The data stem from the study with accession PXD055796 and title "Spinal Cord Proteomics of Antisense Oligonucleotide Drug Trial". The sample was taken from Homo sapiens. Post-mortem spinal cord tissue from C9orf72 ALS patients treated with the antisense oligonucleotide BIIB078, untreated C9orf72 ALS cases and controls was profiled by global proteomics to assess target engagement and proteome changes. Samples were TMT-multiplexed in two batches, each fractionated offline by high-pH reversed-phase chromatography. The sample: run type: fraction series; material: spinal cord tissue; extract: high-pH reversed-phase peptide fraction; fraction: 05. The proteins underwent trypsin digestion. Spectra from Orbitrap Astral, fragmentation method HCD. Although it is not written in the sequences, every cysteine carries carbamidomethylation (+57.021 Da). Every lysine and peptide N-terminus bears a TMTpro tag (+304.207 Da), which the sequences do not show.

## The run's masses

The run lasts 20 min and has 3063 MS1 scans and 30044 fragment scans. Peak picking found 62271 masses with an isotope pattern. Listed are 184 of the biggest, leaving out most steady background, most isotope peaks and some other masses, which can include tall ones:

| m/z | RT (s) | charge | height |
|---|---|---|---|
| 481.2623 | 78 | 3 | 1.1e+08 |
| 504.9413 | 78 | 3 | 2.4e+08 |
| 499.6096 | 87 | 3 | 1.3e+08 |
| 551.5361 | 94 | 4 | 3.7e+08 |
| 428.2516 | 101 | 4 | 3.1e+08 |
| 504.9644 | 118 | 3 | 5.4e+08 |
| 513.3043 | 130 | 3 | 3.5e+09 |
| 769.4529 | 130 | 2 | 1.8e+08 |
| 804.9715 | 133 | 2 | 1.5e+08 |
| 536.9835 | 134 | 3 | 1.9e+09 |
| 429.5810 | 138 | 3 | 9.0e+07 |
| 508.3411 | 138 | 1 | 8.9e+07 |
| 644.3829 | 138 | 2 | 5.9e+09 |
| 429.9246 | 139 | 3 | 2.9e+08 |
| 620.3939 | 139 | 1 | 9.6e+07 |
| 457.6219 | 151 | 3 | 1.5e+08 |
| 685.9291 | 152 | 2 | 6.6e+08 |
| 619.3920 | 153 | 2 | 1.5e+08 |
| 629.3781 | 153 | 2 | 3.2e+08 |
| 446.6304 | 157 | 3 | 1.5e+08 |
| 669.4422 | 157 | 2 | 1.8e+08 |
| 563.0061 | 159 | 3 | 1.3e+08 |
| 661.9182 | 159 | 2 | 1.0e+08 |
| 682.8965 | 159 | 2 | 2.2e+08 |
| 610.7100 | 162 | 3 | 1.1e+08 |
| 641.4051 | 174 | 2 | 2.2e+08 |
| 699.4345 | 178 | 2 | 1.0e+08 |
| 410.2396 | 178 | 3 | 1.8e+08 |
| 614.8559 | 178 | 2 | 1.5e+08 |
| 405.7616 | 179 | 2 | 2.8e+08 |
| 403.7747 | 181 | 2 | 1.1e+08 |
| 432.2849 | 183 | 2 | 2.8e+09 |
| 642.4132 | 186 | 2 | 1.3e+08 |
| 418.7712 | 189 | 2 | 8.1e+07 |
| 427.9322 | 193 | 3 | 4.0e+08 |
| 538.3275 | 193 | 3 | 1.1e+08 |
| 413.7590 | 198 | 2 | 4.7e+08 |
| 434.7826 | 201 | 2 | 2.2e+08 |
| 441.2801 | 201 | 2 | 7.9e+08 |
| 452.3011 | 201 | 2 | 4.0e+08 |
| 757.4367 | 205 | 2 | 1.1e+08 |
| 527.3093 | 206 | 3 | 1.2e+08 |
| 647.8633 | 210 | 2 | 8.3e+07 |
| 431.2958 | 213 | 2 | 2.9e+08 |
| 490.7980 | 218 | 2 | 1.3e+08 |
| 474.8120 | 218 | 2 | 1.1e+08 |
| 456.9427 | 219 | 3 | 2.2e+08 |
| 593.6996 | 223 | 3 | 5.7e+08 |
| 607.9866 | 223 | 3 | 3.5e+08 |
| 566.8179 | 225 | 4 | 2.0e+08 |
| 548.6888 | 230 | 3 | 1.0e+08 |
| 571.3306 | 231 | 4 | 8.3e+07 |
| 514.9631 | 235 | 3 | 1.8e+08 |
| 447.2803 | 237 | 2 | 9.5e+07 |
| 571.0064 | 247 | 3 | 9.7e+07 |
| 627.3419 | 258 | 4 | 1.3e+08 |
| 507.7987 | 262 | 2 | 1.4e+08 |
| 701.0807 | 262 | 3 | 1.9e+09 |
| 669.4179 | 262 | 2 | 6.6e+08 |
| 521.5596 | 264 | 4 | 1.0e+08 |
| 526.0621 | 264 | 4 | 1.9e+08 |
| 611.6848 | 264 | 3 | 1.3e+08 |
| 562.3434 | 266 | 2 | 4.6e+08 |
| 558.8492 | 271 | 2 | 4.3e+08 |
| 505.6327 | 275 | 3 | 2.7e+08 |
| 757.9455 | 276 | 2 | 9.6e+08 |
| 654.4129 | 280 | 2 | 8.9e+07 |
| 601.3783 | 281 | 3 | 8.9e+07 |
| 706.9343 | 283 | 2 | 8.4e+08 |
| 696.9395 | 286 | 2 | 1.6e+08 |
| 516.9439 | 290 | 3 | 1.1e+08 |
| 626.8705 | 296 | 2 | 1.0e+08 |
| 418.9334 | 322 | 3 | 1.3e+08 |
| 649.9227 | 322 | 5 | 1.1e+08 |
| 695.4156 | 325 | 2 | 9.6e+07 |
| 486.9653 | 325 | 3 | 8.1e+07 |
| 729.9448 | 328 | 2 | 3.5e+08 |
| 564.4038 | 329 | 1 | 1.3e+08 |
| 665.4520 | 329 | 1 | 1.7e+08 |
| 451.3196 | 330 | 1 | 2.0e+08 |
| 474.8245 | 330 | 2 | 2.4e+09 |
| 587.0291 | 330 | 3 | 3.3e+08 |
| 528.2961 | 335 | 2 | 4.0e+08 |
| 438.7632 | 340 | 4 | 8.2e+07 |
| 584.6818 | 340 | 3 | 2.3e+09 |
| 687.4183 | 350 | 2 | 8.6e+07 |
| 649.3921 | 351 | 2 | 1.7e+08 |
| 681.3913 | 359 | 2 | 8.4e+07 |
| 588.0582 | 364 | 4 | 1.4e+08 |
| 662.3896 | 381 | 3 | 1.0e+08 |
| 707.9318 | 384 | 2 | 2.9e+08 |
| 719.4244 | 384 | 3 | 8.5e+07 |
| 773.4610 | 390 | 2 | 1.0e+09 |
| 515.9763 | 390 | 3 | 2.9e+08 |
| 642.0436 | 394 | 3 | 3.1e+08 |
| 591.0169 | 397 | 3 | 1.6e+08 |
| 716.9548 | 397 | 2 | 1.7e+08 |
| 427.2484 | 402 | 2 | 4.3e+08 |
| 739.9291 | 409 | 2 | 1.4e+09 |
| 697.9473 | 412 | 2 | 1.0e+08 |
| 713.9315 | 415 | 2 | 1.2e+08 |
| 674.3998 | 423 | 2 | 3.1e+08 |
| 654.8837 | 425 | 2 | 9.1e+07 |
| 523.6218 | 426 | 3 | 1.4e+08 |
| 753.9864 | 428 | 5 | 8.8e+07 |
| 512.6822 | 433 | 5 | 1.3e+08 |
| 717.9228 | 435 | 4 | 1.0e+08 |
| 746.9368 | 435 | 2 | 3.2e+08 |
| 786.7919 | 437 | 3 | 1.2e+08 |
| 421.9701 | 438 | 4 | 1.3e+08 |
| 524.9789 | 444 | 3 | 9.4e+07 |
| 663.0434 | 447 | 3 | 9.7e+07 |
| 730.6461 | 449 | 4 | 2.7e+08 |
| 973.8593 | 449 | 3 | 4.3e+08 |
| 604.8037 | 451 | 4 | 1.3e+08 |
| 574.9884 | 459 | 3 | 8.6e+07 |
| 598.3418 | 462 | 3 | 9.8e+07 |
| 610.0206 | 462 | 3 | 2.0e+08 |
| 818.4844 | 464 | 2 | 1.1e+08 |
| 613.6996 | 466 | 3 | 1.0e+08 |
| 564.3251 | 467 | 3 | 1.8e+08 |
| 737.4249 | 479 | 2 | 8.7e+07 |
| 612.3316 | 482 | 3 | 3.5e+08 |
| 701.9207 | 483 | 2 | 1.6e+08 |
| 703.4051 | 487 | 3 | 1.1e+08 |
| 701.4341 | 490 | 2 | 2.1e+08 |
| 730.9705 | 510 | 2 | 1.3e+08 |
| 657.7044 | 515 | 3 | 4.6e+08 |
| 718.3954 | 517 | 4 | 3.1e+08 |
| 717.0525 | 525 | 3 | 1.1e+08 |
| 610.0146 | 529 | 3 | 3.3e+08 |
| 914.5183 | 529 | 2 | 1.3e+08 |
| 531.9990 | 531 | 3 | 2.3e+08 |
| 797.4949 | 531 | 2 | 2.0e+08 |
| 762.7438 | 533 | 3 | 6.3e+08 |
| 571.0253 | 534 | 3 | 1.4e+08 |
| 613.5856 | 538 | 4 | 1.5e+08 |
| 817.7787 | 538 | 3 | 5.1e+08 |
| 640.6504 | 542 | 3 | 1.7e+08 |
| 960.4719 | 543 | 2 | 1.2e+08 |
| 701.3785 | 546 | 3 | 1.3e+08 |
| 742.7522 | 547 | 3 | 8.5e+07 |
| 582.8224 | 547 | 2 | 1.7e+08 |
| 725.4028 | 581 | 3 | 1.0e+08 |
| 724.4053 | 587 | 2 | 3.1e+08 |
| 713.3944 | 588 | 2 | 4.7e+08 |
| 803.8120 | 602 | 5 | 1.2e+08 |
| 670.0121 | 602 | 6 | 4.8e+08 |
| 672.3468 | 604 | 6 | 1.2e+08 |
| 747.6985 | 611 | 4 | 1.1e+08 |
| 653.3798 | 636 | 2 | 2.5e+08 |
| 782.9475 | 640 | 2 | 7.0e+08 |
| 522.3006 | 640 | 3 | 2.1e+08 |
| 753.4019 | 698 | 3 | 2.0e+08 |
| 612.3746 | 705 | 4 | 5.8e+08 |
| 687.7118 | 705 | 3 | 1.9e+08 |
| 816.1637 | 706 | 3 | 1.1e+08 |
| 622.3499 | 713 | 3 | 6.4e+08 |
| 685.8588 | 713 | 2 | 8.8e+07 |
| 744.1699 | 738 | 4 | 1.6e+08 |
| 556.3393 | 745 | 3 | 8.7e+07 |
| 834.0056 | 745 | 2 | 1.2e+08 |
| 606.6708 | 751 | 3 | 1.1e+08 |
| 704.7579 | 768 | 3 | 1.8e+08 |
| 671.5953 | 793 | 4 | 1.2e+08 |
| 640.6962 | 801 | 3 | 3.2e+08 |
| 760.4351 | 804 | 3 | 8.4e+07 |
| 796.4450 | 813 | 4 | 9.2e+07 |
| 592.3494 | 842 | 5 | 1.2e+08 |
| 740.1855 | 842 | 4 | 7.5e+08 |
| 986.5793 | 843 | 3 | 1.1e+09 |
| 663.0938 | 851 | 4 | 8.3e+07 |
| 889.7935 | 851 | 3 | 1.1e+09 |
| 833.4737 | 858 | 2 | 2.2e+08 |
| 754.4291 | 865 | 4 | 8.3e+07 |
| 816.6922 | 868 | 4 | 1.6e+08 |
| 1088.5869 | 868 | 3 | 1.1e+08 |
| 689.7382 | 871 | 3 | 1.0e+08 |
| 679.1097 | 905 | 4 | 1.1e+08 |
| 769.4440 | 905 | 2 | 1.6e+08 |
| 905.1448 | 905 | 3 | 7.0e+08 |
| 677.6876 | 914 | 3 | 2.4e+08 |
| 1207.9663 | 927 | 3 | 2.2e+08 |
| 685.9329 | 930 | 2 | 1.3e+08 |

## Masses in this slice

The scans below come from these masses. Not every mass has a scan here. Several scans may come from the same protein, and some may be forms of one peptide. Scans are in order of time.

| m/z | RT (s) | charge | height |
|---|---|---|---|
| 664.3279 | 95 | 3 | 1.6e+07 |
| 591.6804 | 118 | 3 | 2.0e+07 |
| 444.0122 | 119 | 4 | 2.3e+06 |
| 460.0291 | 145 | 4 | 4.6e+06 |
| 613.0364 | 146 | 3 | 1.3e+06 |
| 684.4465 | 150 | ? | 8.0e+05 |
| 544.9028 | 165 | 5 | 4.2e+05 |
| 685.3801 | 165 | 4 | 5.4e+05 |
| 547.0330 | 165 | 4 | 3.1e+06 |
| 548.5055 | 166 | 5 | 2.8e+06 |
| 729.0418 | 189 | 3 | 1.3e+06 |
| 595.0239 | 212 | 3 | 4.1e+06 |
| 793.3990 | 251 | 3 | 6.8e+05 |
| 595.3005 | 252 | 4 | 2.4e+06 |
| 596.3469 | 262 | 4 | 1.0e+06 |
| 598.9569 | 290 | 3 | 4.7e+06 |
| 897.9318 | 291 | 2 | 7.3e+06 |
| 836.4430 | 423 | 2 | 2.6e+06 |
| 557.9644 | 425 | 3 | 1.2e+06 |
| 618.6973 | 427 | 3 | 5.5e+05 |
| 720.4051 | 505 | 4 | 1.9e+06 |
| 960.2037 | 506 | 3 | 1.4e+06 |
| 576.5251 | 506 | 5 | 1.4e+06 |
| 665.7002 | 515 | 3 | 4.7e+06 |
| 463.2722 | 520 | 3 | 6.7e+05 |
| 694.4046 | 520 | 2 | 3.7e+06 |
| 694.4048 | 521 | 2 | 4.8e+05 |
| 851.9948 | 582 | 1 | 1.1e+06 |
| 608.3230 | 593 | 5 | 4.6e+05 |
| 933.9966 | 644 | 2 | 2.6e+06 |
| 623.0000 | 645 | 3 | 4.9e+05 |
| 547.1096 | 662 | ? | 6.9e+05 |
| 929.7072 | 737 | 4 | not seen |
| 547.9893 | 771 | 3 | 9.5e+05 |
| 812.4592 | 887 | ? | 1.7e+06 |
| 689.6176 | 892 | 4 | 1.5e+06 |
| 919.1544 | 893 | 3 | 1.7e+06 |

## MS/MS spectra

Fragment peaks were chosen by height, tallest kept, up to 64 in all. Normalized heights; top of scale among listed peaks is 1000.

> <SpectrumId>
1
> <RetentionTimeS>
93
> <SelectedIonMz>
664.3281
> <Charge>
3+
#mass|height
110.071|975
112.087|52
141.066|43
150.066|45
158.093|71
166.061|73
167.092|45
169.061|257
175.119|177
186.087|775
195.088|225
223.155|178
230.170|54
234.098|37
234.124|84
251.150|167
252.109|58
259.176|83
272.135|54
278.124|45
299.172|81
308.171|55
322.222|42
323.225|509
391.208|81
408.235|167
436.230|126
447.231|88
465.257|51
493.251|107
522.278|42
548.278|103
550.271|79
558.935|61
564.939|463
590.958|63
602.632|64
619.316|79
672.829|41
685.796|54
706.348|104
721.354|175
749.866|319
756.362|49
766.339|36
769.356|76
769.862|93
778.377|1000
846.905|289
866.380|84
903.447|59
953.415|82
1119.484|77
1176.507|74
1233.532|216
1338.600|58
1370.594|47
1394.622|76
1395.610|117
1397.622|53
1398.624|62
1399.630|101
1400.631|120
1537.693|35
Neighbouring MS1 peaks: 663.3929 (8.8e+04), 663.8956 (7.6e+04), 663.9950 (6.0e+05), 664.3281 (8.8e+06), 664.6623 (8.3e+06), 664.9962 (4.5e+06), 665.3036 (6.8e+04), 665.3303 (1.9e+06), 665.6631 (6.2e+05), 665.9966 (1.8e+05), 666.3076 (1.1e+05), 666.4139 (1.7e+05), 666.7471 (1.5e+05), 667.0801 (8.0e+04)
Top candidate: GQLHGGPSSCSATGTNR [strong, 90%]
From: Protease 1 (P15636, Achromobacter lyticus), a common contaminant
Assigned peaks: imm. H 110.07, y13-H2O 1233.53, y1 175.12, int QLHG 436.23, y7 706.35, y5 548.28, y4 447.23, y8 866.38, y9 953.42, y6 619.32, y11-H2O 1119.48, y12-H2O 1176.51, y1-NH3 158.09, int HGG 252.11, int LHG 308.17, y14-H2O²⁺ 685.80, y2-NH3 272.14, imm. R-NH3 112.09, y14-H2O 1370.59

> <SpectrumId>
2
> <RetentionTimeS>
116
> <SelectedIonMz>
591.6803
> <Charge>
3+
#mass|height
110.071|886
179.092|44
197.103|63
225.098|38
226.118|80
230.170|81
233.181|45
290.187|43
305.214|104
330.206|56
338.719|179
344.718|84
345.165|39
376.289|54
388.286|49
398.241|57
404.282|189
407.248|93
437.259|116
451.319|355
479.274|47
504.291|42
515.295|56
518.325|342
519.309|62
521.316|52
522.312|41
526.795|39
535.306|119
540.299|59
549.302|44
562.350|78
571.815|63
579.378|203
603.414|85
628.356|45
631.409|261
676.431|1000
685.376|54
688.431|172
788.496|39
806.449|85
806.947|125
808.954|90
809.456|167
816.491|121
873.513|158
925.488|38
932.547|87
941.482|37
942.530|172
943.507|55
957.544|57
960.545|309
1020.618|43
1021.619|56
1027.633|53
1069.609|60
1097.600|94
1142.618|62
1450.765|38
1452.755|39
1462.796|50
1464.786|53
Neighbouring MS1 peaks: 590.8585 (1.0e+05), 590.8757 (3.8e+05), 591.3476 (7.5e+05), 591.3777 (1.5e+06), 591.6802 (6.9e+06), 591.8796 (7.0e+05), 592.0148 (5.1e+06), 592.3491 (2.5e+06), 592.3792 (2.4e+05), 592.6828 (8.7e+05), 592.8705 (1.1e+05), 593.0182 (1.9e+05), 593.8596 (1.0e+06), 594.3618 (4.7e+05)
Top candidate: VNIGQGSHPQK [very strong, 99%]
From: Filamin-B (FLNB, O75369)
Assigned peaks: y3 676.43, imm. H 110.07, y1 451.32, b2 518.33, b7 960.55, b3 631.41, y2 579.38, b1 404.28, y3²⁺ 338.72, b4 688.43, b7-H2O 942.53, b6 873.51, b5 816.49, tag ion 305.21, b8 1097.60, y4²⁺ 407.25, a7 932.55, a3 603.41, int PQ 226.12, y2-NH3 562.35, int SH-CO 197.10, y8²⁺ 571.82, y8 1142.62, a8 1069.61, b8-H2O²⁺ 540.30, y6 957.54, y3-NH3²⁺ 330.21, b7-NH3 943.51, y10²⁺ 685.38, a1 376.29, y6²⁺ 479.27, y9²⁺ 628.36, b8²⁺ 549.30, a5 788.50, int SH 225.10

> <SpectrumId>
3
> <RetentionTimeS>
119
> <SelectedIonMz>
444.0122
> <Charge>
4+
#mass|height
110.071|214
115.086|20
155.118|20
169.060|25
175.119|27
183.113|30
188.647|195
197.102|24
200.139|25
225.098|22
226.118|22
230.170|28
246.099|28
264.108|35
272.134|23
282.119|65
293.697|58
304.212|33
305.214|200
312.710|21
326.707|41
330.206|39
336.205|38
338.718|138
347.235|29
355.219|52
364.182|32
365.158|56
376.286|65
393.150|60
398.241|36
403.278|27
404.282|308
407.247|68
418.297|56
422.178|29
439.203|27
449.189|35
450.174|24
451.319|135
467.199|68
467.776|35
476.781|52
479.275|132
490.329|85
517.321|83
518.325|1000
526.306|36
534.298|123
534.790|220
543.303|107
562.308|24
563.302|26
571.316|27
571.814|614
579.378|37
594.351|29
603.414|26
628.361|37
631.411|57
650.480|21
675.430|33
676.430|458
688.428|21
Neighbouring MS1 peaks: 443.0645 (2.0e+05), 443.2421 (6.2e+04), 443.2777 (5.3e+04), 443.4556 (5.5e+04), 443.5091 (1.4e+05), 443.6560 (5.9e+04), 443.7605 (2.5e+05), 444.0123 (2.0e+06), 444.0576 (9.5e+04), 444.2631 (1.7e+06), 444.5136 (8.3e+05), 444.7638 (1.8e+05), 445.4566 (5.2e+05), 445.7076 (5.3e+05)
The same neutral mass as scan 2, in a different charge state and at about the same time. Shared peaks include that scan's y1, y2, y3, y3²⁺, y4²⁺, y6²⁺, y8²⁺ and y9²⁺.
Top candidate: VNIGQGSHPQK [very strong, 99%]
From: Filamin-B (FLNB, O75369)
Assigned peaks: b2 518.33, y8²⁺ 571.81, y3 676.43, b1 404.28, y7-NH3²⁺ 534.79, imm. H 110.07, tag ion 305.21, y3²⁺ 338.72, y1 451.32, y6²⁺ 479.28, y7-H2O²⁺ 534.30, y7²⁺ 543.30, a2 490.33, y4²⁺ 407.25, a1 376.29, int GSH 282.12, b3 631.41, y3-NH3²⁺ 330.21, y9²⁺ 628.36, y2 579.38, int GSH-H2O 264.11, y8-NH3²⁺ 563.30, a3 603.41, int SH-CO 197.10, int PQ 226.12, int SH 225.10, b4 688.43

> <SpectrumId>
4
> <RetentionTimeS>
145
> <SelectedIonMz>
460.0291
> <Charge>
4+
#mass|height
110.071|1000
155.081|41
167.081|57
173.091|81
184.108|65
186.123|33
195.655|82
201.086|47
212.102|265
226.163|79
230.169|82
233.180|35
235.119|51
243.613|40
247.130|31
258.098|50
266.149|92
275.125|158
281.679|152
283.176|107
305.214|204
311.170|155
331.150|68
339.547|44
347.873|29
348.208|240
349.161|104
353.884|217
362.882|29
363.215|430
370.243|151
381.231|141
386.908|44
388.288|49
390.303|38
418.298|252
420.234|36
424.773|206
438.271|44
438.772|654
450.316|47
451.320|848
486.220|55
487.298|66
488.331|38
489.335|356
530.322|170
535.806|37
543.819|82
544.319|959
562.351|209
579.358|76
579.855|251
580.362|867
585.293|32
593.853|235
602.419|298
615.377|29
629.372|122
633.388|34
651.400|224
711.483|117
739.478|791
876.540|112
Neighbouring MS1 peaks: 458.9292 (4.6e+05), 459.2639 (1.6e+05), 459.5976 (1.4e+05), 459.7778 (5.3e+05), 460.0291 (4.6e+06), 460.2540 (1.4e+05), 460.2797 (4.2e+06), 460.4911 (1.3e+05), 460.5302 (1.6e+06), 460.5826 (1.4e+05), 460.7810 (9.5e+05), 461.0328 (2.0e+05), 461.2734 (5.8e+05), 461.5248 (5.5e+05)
Top candidate: IAIHHPNVAEK [very strong, 99%]
From: Protease 1 (P15636, Achromobacter lyticus), a common contaminant
Assigned peaks: imm. H 110.07, b7²⁺ 544.32, y2 580.36, y1 451.32, b4 739.48, b5²⁺ 438.77, b7³⁺ 363.22, b2 489.34, b3 602.42, int PN 212.10, b1 418.30, b8²⁺ 593.85, y3 651.40, y2-H2O 562.35, tag ion 305.21, int HH 275.13, int PNV 311.17, y2-H2O²⁺ 281.68, b4²⁺ 370.24, b9²⁺ 629.37, a4 711.48, b5 876.54, int HPN 349.16, int AE-CO 173.09, y1²⁺ 226.16, b6²⁺ 487.30, int PN-CO 184.11, int HHPN 486.22, int HP 235.12, int AE 201.09, a1 390.30, b7-NH3²⁺ 535.81, y3-H2O 633.39, int HH-CO 247.13

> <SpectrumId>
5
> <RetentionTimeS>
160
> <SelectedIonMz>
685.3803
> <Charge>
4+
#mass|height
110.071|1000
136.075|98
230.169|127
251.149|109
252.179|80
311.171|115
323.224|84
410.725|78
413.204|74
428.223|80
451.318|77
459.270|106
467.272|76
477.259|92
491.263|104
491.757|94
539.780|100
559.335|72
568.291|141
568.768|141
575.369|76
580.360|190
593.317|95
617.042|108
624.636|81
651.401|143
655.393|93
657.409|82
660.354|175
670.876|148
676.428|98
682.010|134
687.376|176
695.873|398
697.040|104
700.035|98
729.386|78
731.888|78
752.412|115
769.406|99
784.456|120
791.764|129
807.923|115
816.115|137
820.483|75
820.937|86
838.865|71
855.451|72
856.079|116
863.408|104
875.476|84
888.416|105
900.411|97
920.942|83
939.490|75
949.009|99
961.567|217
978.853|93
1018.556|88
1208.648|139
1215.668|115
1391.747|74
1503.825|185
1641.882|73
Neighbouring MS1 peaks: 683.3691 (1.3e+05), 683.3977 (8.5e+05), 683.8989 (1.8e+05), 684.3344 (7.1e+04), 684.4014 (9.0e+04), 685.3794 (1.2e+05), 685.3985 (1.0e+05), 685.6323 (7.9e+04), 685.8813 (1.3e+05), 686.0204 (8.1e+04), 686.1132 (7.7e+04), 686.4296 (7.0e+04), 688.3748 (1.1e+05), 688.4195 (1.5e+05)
Against scan 4, the neutral mass is about 901.40 Da heavier. Recurring here: scan 4's y1, y2 and y3. Moved by the same mass, divided by the ion's charge: that scan's b3 to 1503.83 (b11 here), b4²⁺ to 820.94 (b12²⁺ here).
Top candidate: RDQNYPGAIAIHHPNVAEK [very strong, 99%]
From: Protease 1 (P15636, Achromobacter lyticus), a common contaminant
Assigned peaks: imm. H 110.07, b10²⁺ 695.87, y6 961.57, y2 580.36, b11 1503.83, b3-NH3 687.38, b9²⁺ 660.35, y3 651.40, b7²⁺ 568.29, b11²⁺ 752.41, int PNV 311.17, int IH 251.15, b5²⁺ 491.26, b6²⁺ 539.78, imm. Y 136.08, b13³⁺ 593.32, b12²⁺ 820.94, y1 451.32

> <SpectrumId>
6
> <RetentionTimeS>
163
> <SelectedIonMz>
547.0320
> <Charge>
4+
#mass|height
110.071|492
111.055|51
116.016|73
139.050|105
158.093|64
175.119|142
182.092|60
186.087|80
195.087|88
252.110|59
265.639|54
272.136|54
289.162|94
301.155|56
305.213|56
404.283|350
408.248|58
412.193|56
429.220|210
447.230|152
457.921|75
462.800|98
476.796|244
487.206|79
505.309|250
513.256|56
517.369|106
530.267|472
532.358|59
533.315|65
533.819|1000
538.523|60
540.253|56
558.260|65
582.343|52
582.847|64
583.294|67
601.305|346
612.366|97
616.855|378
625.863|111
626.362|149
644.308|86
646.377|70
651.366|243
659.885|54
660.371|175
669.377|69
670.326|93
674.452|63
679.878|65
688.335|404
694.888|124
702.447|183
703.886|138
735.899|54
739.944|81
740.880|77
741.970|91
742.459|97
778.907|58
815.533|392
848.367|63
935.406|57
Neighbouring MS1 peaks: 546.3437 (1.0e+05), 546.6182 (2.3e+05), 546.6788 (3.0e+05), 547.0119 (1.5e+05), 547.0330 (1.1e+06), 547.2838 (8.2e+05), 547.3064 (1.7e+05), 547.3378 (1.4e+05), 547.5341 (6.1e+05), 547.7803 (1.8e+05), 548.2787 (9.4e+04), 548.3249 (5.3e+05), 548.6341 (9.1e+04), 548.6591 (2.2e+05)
Top candidate: VLGQLHGGPSSCSATGT(-18.01)NR [weak, 60%]; VLGQLHGGPSSCSAT(-18.01)GTNR [very weak, 30%]
Too few site-determining ions to place the modification firmly.
From: Protease 1 (P15636, Achromobacter lyticus), a common contaminant
Assigned peaks for the first candidate: b8²⁺ 533.82, imm. H 110.07, y5 530.27, y7 688.34, b5 815.53, b10-H2O²⁺ 616.86, b1 404.28, y6 601.31, b7²⁺ 505.31, b6²⁺ 476.80, y4 429.22, b4 702.45, b11-H2O²⁺ 660.37, b10²⁺ iso1 626.36, y1 175.12, b10²⁺ 625.86, b2 517.37, y2 289.16, y7-H2O 670.33, int HG 195.09, int GQ 186.09, b12-NH3²⁺ 740.88, b11²⁺ 669.38, y6-H2O 583.29, y1-NH3 158.09, b9²⁺ iso1 582.85, y8 848.37, a4 674.45, int HGG 252.11, y9 935.41, tag ion 305.21, y6²⁺ 301.16, y4-NH3 412.19, y5²⁺ 265.64, y2-NH3 272.14, b9²⁺ 582.34

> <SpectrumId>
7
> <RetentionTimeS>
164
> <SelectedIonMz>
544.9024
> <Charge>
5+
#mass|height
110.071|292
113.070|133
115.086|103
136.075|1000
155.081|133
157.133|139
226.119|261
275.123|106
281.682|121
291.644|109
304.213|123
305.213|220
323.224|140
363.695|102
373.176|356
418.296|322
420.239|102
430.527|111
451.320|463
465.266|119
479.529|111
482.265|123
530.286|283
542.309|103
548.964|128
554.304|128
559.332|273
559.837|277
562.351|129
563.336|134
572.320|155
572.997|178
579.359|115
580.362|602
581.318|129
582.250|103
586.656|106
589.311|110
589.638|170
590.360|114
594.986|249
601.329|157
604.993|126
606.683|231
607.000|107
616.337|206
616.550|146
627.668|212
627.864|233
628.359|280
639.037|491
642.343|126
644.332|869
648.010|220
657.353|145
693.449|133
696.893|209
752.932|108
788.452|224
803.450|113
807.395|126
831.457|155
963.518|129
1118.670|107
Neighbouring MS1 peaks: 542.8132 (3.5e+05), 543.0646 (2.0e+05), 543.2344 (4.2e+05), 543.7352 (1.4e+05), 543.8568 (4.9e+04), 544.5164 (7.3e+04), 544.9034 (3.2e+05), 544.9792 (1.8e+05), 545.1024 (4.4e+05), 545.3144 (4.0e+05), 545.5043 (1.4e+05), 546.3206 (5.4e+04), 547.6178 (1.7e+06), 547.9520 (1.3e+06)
Top candidate: none found

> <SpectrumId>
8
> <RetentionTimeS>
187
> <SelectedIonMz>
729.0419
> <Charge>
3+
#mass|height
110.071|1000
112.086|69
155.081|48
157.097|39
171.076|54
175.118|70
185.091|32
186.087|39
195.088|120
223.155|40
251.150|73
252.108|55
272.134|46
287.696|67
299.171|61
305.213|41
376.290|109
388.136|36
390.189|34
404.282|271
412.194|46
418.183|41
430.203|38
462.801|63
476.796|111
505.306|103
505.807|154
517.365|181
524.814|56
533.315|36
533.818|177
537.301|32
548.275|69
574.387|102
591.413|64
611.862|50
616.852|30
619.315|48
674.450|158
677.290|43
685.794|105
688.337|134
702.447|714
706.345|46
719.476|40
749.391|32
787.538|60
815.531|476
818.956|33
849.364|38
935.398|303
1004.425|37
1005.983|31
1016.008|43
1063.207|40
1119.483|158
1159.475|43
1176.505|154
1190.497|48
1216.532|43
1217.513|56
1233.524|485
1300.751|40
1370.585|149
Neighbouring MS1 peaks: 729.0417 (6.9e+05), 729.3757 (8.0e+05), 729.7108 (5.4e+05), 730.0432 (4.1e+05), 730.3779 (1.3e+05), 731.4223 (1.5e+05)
Against scan 1, the neutral mass is about 194.14 Da heavier. The peaks in common include scan 1's y1, y5 and y6.
Top candidate: VLGQLHGGPSSCS(-18.01)ATGTNR [weak, 60%]; VLGQLHGGPSS(-18.01)CSATGTNR [very weak, 25%]; another sequence or form [very weak, 15%]
Too few site-determining ions to place the modification firmly.
From: Protease 1 (P15636, Achromobacter lyticus), a common contaminant
Assigned peaks for the first candidate: imm. H 110.07, b4 702.45, y13 1233.52, b5 815.53, y9 935.40, b1 404.28, b2 517.37, b8²⁺ 533.82, a4 674.45, y11 1119.48, y12 1176.51, y14 1370.59, y7 688.34, int HG 195.09, b6²⁺ 476.80, a1 376.29, y14²⁺ 685.79, b7²⁺ 505.31, b3 574.39, int LH 251.15, y1 175.12, imm. R-NH3 112.09, y5 548.28, int LGQ 299.17, a5 787.54, b8-H2O²⁺ 524.81, int HGG 252.11, int GP 155.08, y6 619.32, y2-NH3 272.13, y12-NH3 1159.48, tag ion 305.21, int LH-CO 223.16, int PS-CO 157.10, int GQ 186.09, y4-NH3 430.20, y10-H2O 1004.43, int PS 185.09, b12²⁺ 749.39, b10-H2O²⁺ 616.85

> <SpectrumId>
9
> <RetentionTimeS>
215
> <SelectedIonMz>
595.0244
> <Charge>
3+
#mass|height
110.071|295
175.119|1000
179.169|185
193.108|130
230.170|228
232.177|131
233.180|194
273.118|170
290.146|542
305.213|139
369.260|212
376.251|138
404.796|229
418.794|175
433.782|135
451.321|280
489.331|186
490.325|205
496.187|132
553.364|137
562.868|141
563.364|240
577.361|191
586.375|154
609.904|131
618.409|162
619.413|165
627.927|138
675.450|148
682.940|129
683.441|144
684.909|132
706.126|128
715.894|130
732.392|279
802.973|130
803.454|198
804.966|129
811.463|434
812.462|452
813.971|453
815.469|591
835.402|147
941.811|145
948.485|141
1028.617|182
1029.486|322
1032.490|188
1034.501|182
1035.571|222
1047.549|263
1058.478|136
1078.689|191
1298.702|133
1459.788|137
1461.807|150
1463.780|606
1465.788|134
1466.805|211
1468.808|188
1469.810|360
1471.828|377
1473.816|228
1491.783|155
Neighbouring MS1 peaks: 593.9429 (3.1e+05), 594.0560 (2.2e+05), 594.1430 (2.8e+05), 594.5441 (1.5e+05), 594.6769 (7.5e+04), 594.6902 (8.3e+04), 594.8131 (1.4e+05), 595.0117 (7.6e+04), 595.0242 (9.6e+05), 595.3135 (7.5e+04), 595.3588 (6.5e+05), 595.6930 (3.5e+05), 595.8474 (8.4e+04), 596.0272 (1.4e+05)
Top candidate: KVISSLQEDR [moderate, 75%]; another sequence or form [very weak, 25%]
From: High affinity immunoglobulin gamma Fc receptor I (FCGR1A, P12314) (or a close relative), if the peptide is right
Assigned peaks: y1 175.12, y2 290.15, b1²⁺ 369.26, b2²⁺ 418.79, y2-NH3 273.12, b7²⁺ iso1 683.44, tag ion 305.21, b5-H2O²⁺ 553.36, b6-H2O²⁺ 609.90, b7²⁺ 682.94, b9²⁺ 804.97

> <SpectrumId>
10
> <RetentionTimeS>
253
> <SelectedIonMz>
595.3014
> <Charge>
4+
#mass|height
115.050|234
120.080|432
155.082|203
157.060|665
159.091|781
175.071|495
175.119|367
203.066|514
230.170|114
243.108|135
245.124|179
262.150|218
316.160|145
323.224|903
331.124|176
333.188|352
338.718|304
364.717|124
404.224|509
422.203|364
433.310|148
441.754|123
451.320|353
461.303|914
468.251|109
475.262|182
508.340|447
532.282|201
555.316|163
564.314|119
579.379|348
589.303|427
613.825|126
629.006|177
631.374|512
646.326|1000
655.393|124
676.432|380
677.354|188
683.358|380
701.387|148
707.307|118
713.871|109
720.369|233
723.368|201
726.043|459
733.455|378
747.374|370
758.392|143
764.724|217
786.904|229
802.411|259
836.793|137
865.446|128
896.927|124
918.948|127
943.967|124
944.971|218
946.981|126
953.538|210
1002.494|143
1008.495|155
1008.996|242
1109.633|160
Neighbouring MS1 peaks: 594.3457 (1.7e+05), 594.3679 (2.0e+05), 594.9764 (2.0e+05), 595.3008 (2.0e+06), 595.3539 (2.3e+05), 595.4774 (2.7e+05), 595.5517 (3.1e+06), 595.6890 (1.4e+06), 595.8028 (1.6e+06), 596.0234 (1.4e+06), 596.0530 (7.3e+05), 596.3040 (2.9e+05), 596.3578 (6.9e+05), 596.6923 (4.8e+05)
Top candidate: SDQYGRVFTSWTGGGAAASR [very strong, 99%]
From: Protease 1 (P15636, Achromobacter lyticus), a common contaminant
Assigned peaks: y8 646.33, imm. W 159.09, y4 404.22, imm. F 120.08, y7 589.30, y9 747.37, y1 175.12, y3 333.19, y2 262.15, y6 532.28, b10²⁺ 723.37, y5 475.26, y2-NH3 245.12, y3-NH3 316.16, int GGGA 243.11

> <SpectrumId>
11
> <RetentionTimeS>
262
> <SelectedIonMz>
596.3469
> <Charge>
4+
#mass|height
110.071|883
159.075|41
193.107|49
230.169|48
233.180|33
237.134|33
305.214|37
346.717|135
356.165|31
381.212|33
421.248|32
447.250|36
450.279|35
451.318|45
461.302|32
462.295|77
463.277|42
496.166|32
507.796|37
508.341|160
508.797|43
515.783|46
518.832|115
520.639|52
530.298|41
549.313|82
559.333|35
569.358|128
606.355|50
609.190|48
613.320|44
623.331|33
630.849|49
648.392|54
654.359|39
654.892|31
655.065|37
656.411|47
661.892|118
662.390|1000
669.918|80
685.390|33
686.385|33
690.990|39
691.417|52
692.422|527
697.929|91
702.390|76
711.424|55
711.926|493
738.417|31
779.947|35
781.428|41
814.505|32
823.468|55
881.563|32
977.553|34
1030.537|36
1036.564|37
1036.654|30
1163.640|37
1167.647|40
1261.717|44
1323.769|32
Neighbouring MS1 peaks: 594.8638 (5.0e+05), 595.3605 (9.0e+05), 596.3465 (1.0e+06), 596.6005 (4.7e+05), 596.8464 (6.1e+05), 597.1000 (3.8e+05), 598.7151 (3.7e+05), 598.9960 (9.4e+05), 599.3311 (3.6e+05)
Top candidate: KGEITGEVHMPSGK [very strong, 99%]
From: Filamin-B (FLNB, O75369)
Assigned peaks: b7²⁺ 662.39, imm. H 110.07, y4 692.42, b8²⁺ 711.93, y2 508.34, y4²⁺ 346.72, b5²⁺ 569.36, b4²⁺ 518.83, b3²⁺ 462.30, y5 823.47, b9³⁺ 520.64, y1 451.32, y7²⁺ 530.30, int TG 159.08, tag ion 305.21, y9²⁺ 623.33, int VH 237.13, b7 1323.77, b4 1036.65

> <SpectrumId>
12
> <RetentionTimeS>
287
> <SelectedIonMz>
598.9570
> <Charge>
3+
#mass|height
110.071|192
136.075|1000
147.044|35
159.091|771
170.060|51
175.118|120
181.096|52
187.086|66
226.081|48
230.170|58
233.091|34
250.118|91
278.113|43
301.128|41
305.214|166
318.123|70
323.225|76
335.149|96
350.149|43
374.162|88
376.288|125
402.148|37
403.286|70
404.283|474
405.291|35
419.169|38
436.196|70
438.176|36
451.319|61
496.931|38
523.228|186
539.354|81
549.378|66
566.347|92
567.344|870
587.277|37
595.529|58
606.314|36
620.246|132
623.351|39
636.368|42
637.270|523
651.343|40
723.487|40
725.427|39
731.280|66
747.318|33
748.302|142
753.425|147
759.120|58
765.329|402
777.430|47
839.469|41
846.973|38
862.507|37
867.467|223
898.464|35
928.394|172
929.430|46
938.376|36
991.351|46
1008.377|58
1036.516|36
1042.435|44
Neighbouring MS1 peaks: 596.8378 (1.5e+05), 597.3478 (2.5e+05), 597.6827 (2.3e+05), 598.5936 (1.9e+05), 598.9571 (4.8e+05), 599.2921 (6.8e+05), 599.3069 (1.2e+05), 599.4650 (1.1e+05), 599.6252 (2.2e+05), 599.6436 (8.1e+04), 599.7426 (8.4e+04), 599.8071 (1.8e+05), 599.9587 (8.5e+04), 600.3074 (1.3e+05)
Top candidate: VYWNYQNSTCR [very strong, 99%]
From: Protease 1 (P15636, Achromobacter lyticus), a common contaminant
Assigned peaks: imm. Y 136.08, b2 567.34, imm. W 159.09, y5 637.27, b1 404.28, y6 765.33, b4 867.47, y4 523.23, y7 928.39, tag ion 305.21, b3 753.43, y6-NH3 748.30, y5-NH3 620.25, a1 376.29, y1 175.12, y2 335.15, int NY-CO 250.12, y6-H2O²⁺ 374.16, a2 539.35, y2-NH3 318.12, y3 436.20, y8 1042.44, int NY 278.11, int YW 350.15, a4 839.47, int WN 301.13, a3 725.43, y3-NH3 419.17, y6-H2O 747.32

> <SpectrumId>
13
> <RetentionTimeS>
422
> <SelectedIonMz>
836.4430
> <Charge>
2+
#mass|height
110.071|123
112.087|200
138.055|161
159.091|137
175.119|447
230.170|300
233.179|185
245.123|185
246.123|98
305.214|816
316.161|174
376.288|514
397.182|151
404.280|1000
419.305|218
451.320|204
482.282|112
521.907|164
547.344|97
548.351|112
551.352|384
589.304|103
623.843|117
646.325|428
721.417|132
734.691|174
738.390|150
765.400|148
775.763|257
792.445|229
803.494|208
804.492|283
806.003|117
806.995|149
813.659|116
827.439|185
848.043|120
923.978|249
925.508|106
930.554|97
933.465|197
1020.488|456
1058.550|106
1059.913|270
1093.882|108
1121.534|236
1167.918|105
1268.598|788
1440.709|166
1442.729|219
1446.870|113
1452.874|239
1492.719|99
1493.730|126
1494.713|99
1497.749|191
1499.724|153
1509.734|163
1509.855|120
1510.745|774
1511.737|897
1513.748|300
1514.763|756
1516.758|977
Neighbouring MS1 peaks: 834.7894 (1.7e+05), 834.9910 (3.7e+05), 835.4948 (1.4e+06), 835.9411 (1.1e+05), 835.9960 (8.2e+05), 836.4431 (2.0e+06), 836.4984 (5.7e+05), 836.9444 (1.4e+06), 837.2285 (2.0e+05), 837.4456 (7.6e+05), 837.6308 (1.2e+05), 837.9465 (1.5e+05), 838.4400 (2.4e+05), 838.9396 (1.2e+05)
Against scan 10, this peptide measures about 706.31 Da lighter. The peaks in common include scan 10's y1, y7 and y8.
Top candidate: VFTSWTGGGAAASR [very strong, 99%]
From: Protease 1 (P15636, Achromobacter lyticus), a common contaminant
Assigned peaks: b1 404.28, tag ion 305.21, y13 1268.60, a1 376.29, y11 1020.49, y1 175.12, y8 646.33, b2 551.35, y12 1121.53, imm. R-NH3 112.09, y10 933.47, b13 1497.75, y2-NH3 245.12, precursor-H2O²⁺ 827.44, y3-NH3 316.16, imm. W 159.09, b4-H2O 721.42, b5 925.51, y7 589.30

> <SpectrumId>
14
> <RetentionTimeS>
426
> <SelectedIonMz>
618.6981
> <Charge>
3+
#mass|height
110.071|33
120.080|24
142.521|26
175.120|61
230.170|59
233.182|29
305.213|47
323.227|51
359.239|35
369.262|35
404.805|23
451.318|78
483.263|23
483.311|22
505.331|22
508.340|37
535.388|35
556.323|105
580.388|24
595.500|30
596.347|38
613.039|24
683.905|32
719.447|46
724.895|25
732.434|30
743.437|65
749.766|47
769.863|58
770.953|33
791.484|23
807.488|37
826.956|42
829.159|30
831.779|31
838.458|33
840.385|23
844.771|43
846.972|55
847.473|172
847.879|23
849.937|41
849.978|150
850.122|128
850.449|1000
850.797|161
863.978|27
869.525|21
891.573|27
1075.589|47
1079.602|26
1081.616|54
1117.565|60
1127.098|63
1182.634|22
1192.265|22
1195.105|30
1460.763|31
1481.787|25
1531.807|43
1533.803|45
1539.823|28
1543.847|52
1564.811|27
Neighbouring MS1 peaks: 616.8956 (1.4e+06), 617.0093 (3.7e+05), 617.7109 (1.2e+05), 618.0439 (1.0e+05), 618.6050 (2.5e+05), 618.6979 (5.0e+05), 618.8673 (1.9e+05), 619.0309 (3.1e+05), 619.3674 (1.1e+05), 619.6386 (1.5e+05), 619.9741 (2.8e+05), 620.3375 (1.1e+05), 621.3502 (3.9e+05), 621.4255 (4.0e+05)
Top candidate: KVCDIAAELAR [strong, 90%]
From: Importin-5 (IPO5, O00410)
Assigned peaks: b4²⁺ 556.32, y7 743.44, y1 175.12, y10 1117.57, tag ion 305.21, b1²⁺ 369.26, y3 359.24, b7²⁺ 683.91

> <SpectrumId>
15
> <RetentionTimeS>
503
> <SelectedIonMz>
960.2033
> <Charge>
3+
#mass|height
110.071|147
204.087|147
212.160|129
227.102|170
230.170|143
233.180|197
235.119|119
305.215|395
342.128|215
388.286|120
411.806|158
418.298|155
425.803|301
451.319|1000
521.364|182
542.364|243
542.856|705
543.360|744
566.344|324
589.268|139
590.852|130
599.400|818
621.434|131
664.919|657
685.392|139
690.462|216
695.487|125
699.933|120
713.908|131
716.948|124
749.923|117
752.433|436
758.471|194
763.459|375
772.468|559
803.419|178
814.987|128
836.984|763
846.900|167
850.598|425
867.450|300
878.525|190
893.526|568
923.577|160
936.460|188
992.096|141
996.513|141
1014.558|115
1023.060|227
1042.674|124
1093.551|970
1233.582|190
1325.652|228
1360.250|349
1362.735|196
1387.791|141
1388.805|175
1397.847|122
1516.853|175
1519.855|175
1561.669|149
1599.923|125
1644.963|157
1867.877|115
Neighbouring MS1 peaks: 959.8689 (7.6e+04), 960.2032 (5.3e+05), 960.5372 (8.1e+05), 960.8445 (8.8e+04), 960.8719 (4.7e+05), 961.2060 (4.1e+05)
Top candidate: IKPHLMSQELPEDWDK [very strong, 99%]
From: Protein disulfide-isomerase (P4HB, P07237)
Assigned peaks: y1 451.32, y6 1093.55, b5²⁺ 599.40, b9²⁺ 836.98, b4²⁺ iso1 543.36, b4²⁺ 542.86, b6²⁺ 664.92, b10²⁺ 893.53, b8²⁺ 772.47, y3 752.43, b2 850.60, tag ion 305.22, b8-H2O²⁺ 763.46, y2 566.34, b2²⁺ 425.80, y4 867.45, int PED 342.13, int PE 227.10, b1 418.30, imm. H 110.07, b7-H2O 1397.85, int PH 235.12

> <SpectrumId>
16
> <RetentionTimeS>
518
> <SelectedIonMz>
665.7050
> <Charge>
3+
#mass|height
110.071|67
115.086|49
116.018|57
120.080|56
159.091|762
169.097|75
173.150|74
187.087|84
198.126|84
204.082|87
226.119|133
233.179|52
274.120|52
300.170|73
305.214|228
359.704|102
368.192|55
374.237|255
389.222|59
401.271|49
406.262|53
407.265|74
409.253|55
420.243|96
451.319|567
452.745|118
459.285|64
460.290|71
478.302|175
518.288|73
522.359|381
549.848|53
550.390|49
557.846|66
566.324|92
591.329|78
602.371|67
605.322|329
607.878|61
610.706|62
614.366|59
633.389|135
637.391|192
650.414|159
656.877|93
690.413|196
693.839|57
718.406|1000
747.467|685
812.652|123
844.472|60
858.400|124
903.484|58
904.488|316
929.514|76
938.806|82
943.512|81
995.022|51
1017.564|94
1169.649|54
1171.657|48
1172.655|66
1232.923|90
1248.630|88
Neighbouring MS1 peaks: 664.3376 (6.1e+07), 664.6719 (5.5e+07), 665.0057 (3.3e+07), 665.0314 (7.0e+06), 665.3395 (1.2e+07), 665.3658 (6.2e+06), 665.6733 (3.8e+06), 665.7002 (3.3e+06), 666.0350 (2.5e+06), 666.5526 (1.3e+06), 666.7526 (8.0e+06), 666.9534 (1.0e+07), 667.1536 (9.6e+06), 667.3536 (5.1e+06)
Top candidate: DGQLWLCAPQAK [very strong, 99%]
From: Ubiquitin carboxyl-terminal hydrolase 9X (USP9X, Q93008) (or a close relative)
Assigned peaks: b4 718.41, imm. W 159.09, y4 747.47, y1 451.32, y2 522.36, b3 605.32, b5 904.49, y4²⁺ 374.24, tag ion 305.21, a4 690.41, y3 650.41, y3-NH3 633.39, int PQ 226.12, b1 420.24, b6 1017.56, b8 1248.63, int AP 169.10, int LW 300.17, int APQA 368.19, int LC 274.12

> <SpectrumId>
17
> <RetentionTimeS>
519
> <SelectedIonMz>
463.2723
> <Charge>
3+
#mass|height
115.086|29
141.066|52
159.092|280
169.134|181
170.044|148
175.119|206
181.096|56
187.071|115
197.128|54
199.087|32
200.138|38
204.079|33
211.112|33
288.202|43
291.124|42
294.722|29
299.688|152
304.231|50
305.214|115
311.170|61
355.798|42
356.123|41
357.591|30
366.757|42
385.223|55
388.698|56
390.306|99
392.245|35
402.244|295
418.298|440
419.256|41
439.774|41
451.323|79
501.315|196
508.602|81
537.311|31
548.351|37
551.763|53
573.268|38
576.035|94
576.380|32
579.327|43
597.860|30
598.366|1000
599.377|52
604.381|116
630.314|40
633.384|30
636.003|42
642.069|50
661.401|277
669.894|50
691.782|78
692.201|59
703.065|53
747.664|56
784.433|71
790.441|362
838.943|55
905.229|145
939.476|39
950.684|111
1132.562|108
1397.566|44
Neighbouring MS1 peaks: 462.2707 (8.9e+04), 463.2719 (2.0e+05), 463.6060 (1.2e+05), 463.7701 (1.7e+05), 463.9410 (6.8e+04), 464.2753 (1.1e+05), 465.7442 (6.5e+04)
Top candidate: LWGEPVNLR [very strong, 99%]
From: Ubiquitin carboxyl-terminal hydrolase 9X (USP9X, Q93008) (or a close relative)
Assigned peaks: y5 598.37, b1 418.30, b4 790.44, y3 402.24, imm. W 159.09, b3 661.40, y1 175.12, y4 501.32, int PV-CO 169.13, y5²⁺ 299.69, b2 604.38, int GE 187.07, tag ion 305.21, a1 390.31, y7 784.43, int PVN 311.17, y3-NH3 385.22, int PV 197.13, y2 288.20, a2 576.38

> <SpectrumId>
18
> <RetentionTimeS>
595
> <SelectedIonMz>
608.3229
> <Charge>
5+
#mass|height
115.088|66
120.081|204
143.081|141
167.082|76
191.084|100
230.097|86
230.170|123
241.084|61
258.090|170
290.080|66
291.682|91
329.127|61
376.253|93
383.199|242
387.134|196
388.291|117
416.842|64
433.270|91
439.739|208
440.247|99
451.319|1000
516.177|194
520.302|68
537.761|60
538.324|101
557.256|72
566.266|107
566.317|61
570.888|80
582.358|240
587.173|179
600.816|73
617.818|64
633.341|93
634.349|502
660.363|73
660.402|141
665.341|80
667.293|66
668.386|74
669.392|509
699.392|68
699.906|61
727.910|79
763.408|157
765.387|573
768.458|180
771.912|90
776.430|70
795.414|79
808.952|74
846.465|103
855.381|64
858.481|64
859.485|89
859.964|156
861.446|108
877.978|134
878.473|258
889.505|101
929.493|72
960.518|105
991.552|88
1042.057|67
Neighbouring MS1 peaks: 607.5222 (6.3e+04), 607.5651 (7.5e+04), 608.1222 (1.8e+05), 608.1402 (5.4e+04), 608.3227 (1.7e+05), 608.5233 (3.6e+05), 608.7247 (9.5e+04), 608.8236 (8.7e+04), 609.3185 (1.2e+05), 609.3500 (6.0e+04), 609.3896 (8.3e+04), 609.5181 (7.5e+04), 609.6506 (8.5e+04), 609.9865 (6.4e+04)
Top candidate: AGSNMLLIGVHGPTTPCEEVSMK selected as M+1 [very strong, 99%]
From: Filamin-B (FLNB, O75369)
Assigned peaks: y1 451.32, b5 765.39, y3 669.39, b4 634.35, b6 878.47, y2 582.36, int PCE 387.13, int PCEE 516.18, y4 768.46, int PC 258.09, b6-NH3 861.45, y5-H2O²⁺ 440.25, b1 376.25, b2 433.27, y2²⁺ 291.68, b7 991.55, b12²⁺ 727.91, b13²⁺ 776.43, b3 520.30, b11²⁺ 699.39, int CE 290.08

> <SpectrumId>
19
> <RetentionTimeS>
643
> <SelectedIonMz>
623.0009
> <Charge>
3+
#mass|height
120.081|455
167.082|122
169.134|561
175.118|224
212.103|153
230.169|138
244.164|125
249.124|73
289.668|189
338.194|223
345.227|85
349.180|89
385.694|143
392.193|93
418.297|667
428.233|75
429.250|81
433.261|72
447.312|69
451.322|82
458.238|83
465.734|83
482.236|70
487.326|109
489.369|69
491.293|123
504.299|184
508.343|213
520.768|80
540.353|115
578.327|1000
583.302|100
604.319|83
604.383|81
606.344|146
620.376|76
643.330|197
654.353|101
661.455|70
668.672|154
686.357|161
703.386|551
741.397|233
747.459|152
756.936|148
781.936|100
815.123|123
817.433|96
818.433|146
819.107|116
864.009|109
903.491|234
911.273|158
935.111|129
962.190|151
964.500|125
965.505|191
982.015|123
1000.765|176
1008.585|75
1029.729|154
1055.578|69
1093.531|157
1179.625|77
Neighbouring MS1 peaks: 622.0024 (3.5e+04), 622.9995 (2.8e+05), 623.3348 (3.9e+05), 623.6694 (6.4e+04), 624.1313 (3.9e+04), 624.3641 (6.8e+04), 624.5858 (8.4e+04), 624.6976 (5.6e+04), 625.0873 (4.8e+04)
Top candidate: ICPVEFNPNFVAR [very strong, 99%]
From: Multifunctional methyltransferase subunit TRM112-like protein (TRMT112, Q9UI30)
Assigned peaks: b2 578.33, b1 418.30, y6 703.39, imm. F 120.08, b5 903.49, y1 175.12, y6-NH3 686.36, y9 1093.53, y8 964.50, y7 817.43, y3 345.23, int PNFV 458.24

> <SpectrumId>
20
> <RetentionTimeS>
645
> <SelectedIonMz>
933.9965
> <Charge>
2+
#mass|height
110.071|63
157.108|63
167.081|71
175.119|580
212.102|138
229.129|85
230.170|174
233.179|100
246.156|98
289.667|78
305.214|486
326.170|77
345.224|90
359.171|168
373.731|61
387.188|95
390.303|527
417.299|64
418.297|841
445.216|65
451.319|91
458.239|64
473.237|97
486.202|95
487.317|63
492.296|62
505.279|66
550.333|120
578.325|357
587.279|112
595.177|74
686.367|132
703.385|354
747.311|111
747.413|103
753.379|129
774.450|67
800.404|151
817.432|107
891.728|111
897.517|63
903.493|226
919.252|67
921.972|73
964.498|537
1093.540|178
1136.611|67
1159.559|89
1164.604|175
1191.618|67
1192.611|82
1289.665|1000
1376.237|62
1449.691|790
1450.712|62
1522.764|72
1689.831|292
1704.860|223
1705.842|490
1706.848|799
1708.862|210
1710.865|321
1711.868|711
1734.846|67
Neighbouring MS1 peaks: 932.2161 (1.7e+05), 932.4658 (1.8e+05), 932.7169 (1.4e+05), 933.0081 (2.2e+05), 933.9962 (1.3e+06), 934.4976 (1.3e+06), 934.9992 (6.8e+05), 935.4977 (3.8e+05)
Same neutral mass as scan 19, in a different charge state and at about the same time. The peaks in common include that scan's b2, b5, y1, y3, y6, y7, y8 and y9.
Top candidate: ICPVEFNPNFVAR [very strong, 99%]
From: Multifunctional methyltransferase subunit TRM112-like protein (TRMT112, Q9UI30)
Assigned peaks: y11 1289.67, b1 418.30, y12 1449.69, y1 175.12, y8 964.50, a1 390.30, tag ion 305.21, b2 578.33, y6 703.39, b5 903.49, y9 1093.54, b7 1164.60, int FNP 359.17, y7-NH3 800.40, int NP 212.10, y6-NH3 686.37, a2 550.33, int PVEFN 587.28, y7 817.43, y2 246.16, int PVEF 473.24, int CPVE 486.20, y3 345.22, y2-NH3 229.13, y10 1192.61, int PVE 326.17, b10 1522.76, a7 1136.61, b4 774.45, int PNFV 458.24, y1-H2O 157.11, y4 492.30

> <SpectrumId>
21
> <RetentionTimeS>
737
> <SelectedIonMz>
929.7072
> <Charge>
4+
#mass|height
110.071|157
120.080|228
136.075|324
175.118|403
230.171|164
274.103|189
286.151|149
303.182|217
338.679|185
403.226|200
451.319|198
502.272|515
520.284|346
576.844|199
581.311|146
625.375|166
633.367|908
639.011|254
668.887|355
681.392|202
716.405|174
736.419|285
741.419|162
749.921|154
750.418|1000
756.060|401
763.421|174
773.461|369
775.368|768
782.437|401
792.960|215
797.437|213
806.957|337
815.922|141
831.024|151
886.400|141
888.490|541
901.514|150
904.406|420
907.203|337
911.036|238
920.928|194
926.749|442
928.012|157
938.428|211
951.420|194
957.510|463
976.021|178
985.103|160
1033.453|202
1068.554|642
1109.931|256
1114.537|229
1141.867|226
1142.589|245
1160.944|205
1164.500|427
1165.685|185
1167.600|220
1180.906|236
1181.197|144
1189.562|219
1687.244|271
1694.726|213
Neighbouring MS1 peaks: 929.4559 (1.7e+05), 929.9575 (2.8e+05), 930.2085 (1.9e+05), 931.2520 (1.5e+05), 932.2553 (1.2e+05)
Top candidate: AFIHHELLAYLYSSADQSSLMEESADQAQR selected as M+1 [very strong, 99%]
From: Dynamin-2 (DNM2, P50570)
Assigned peaks: b10²⁺ 750.42, b8²⁺ 633.37, y7 775.37, b16²⁺ 1068.55, b12²⁺ 888.49, y4 502.27, y10 1164.50, y8 904.41, y1 175.12, b4 773.46, b9²⁺ 668.89, b6²⁺ 520.28, b11²⁺ 806.96, imm. Y 136.08, b29³⁺ 1180.91, b27³⁺ 1114.54, imm. F 120.08, y15 1694.73, y9 1033.45, int SAD 274.10, b10-H2O²⁺ 741.42, imm. H 110.07, y2-NH3 286.15, y8-H2O 886.40

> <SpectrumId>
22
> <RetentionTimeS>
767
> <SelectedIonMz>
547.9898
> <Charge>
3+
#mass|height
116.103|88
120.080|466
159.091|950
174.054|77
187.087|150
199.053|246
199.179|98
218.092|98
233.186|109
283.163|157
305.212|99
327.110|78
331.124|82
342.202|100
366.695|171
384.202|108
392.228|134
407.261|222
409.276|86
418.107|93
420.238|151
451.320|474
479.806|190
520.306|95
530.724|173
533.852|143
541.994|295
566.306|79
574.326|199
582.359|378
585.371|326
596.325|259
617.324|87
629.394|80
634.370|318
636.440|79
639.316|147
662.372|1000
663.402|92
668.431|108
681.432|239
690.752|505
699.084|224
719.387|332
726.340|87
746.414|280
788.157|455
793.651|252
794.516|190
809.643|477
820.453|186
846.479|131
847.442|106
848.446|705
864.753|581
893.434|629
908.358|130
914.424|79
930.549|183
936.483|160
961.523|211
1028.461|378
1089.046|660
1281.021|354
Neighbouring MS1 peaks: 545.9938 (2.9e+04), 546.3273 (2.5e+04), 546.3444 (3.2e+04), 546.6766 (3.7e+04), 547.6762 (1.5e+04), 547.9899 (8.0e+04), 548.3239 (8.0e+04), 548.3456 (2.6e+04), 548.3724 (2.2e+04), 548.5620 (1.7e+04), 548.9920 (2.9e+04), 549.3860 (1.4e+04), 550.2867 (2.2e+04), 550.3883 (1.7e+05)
Top candidate: DELWLVMK [very strong, 99%]
From: STE20/SPS1-related proline-alanine-rich protein kinase (STK39, Q9UEW8) (or a close relative)
Assigned peaks: b3 662.37, imm. W 159.09, b4 848.45, y1 451.32, y2 582.36, a3 634.37, precursor-H2O³⁺ 541.99, y3 681.43, b5 961.52, y4 794.52, a4 820.45, b1 420.24, tag ion 305.21

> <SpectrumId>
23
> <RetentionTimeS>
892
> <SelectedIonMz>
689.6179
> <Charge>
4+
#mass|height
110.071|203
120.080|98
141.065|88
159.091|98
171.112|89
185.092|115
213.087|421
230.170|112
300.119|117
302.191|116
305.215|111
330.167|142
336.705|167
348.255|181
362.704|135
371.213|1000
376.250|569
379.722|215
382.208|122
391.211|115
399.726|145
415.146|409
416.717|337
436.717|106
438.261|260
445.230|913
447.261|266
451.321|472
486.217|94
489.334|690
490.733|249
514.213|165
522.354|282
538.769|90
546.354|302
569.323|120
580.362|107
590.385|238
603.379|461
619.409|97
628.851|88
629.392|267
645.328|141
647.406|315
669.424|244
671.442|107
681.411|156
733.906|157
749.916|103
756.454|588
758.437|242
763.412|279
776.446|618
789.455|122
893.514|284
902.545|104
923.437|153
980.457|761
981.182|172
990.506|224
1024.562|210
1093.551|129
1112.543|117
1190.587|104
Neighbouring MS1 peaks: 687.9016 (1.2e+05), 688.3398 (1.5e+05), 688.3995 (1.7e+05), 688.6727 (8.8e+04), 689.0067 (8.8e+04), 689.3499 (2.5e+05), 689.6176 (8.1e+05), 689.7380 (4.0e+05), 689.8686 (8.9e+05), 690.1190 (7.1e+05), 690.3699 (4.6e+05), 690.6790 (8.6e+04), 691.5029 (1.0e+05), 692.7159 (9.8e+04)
Top candidate: AIGTEPDSDVLSEIMHSFAK [very strong, 99%]
From: Importin-5 (IPO5, O00410)
Assigned peaks: b2 489.33, b5 776.45, y4 756.45, b1 376.25, y1 451.32, int PD 213.09, int PDSD 415.15, b4 647.41, b3 546.35, y5 893.51, y2 522.35, b4-H2O 629.39, y5²⁺ 447.26, y5-H2O²⁺ 438.26, y3 669.42, b5-H2O 758.44, y15²⁺ 990.51, y6 1024.56, imm. H 110.07, a1 348.26, int PDSDV 514.21, y10²⁺ 733.91, int LSE 330.17, y7²⁺ 569.32, int PDS 300.12, int PD-CO 185.09, tag ion 305.22, b9 1190.59, imm. F 120.08, a4 619.41, int IG 171.11

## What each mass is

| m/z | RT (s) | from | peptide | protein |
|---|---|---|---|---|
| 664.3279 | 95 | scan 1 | GQLHGGPSSCSATGTNR | Protease 1 (P15636) of Achromobacter lyticus, a contaminant |
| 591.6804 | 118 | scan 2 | VNIGQGSHPQK | FLNB |
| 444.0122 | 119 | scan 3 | VNIGQGSHPQK | FLNB |
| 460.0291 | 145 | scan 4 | IAIHHPNVAEK | Protease 1 (P15636) of Achromobacter lyticus, a contaminant |
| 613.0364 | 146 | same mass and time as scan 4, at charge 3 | IAIHHPNVAEK | Protease 1 (P15636) of Achromobacter lyticus, a contaminant |
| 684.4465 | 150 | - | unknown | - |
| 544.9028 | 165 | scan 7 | unknown | - |
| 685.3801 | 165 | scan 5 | RDQNYPGAIAIHHPNVAEK | Protease 1 (P15636) of Achromobacter lyticus, a contaminant |
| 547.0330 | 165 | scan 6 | VLGQLHGGPSSCSATGT(-18.01)NR (site uncertain) | Protease 1 (P15636) of Achromobacter lyticus, a contaminant |
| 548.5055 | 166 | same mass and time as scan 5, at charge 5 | RDQNYPGAIAIHHPNVAEK | Protease 1 (P15636) of Achromobacter lyticus, a contaminant |
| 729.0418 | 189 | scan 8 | VLGQLHGGPSSCS(-18.01)ATGTNR (site uncertain) | Protease 1 (P15636) of Achromobacter lyticus, a contaminant |
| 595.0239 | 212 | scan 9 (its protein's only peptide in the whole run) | KVISSLQEDR (uncertain) | FCGR1A (or a close relative), if the peptide is right (rests on one peptide) |
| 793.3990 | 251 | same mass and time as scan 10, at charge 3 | SDQYGRVFTSWTGGGAAASR | Protease 1 (P15636) of Achromobacter lyticus, a contaminant |
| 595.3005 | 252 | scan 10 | SDQYGRVFTSWTGGGAAASR | Protease 1 (P15636) of Achromobacter lyticus, a contaminant |
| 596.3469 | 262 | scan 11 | KGEITGEVHMPSGK | FLNB |
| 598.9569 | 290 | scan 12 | VYWNYQNSTCR | Protease 1 (P15636) of Achromobacter lyticus, a contaminant |
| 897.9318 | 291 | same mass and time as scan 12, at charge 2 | VYWNYQNSTCR | Protease 1 (P15636) of Achromobacter lyticus, a contaminant |
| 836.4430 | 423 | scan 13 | VFTSWTGGGAAASR | Protease 1 (P15636) of Achromobacter lyticus, a contaminant |
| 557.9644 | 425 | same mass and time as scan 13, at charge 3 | VFTSWTGGGAAASR | Protease 1 (P15636) of Achromobacter lyticus, a contaminant |
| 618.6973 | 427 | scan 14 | KVCDIAAELAR | IPO5 |
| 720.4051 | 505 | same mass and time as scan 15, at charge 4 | IKPHLMSQELPEDWDK | P4HB |
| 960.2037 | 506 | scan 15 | IKPHLMSQELPEDWDK | P4HB |
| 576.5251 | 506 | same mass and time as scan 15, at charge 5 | IKPHLMSQELPEDWDK | P4HB |
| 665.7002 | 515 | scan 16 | DGQLWLCAPQAK | USP9X (or a close relative) |
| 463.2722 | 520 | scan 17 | LWGEPVNLR | USP9X (or a close relative) |
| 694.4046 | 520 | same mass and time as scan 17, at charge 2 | LWGEPVNLR | USP9X (or a close relative) |
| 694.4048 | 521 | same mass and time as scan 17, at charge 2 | LWGEPVNLR | USP9X (or a close relative) |
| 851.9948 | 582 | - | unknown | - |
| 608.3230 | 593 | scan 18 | AGSNMLLIGVHGPTTPCEEVSMK selected as M+1 | FLNB |
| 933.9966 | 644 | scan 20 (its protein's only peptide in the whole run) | ICPVEFNPNFVAR | TRMT112 (rests on one peptide) |
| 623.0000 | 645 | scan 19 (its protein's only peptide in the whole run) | ICPVEFNPNFVAR | TRMT112 (rests on one peptide) |
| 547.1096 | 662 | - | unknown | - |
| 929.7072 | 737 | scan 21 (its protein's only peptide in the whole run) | AFIHHELLAYLYSSADQSSLMEESADQAQR selected as M+1 | DNM2 (rests on one peptide) |
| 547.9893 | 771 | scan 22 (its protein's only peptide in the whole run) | DELWLVMK | STK39 (or a close relative) (rests on one peptide) |
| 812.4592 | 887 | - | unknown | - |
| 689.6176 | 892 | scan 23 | AIGTEPDSDVLSEIMHSFAK | IPO5 |
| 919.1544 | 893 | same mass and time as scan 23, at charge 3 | AIGTEPDSDVLSEIMHSFAK | IPO5 |

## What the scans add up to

- Scans 1, 4, 5, 6, 8, 10, 12 and 13: 7 peptides of Protease 1 (P15636, Achromobacter lyticus), a common contaminant. These scans cover residues 276-286, 342-360 and 410-448 of its 653 residues.
- Scans 2, 3, 11 and 18: 3 peptides of Filamin-B (FLNB, O75369). These scans cover residues 734-744, 1757-1770 and 2540-2562 of its 2602 residues.
- Scans 14 and 23: 2 peptides of Importin-5 (IPO5, O00410). These scans cover residues 108-118 and 756-775 of its 1097 residues.
- Scans 16 and 17: 2 peptides of Ubiquitin carboxyl-terminal hydrolase 9X (USP9X, Q93008). These scans cover residues 667-678 and 1673-1681 of its 2554 residues. Each could also come from a close relative.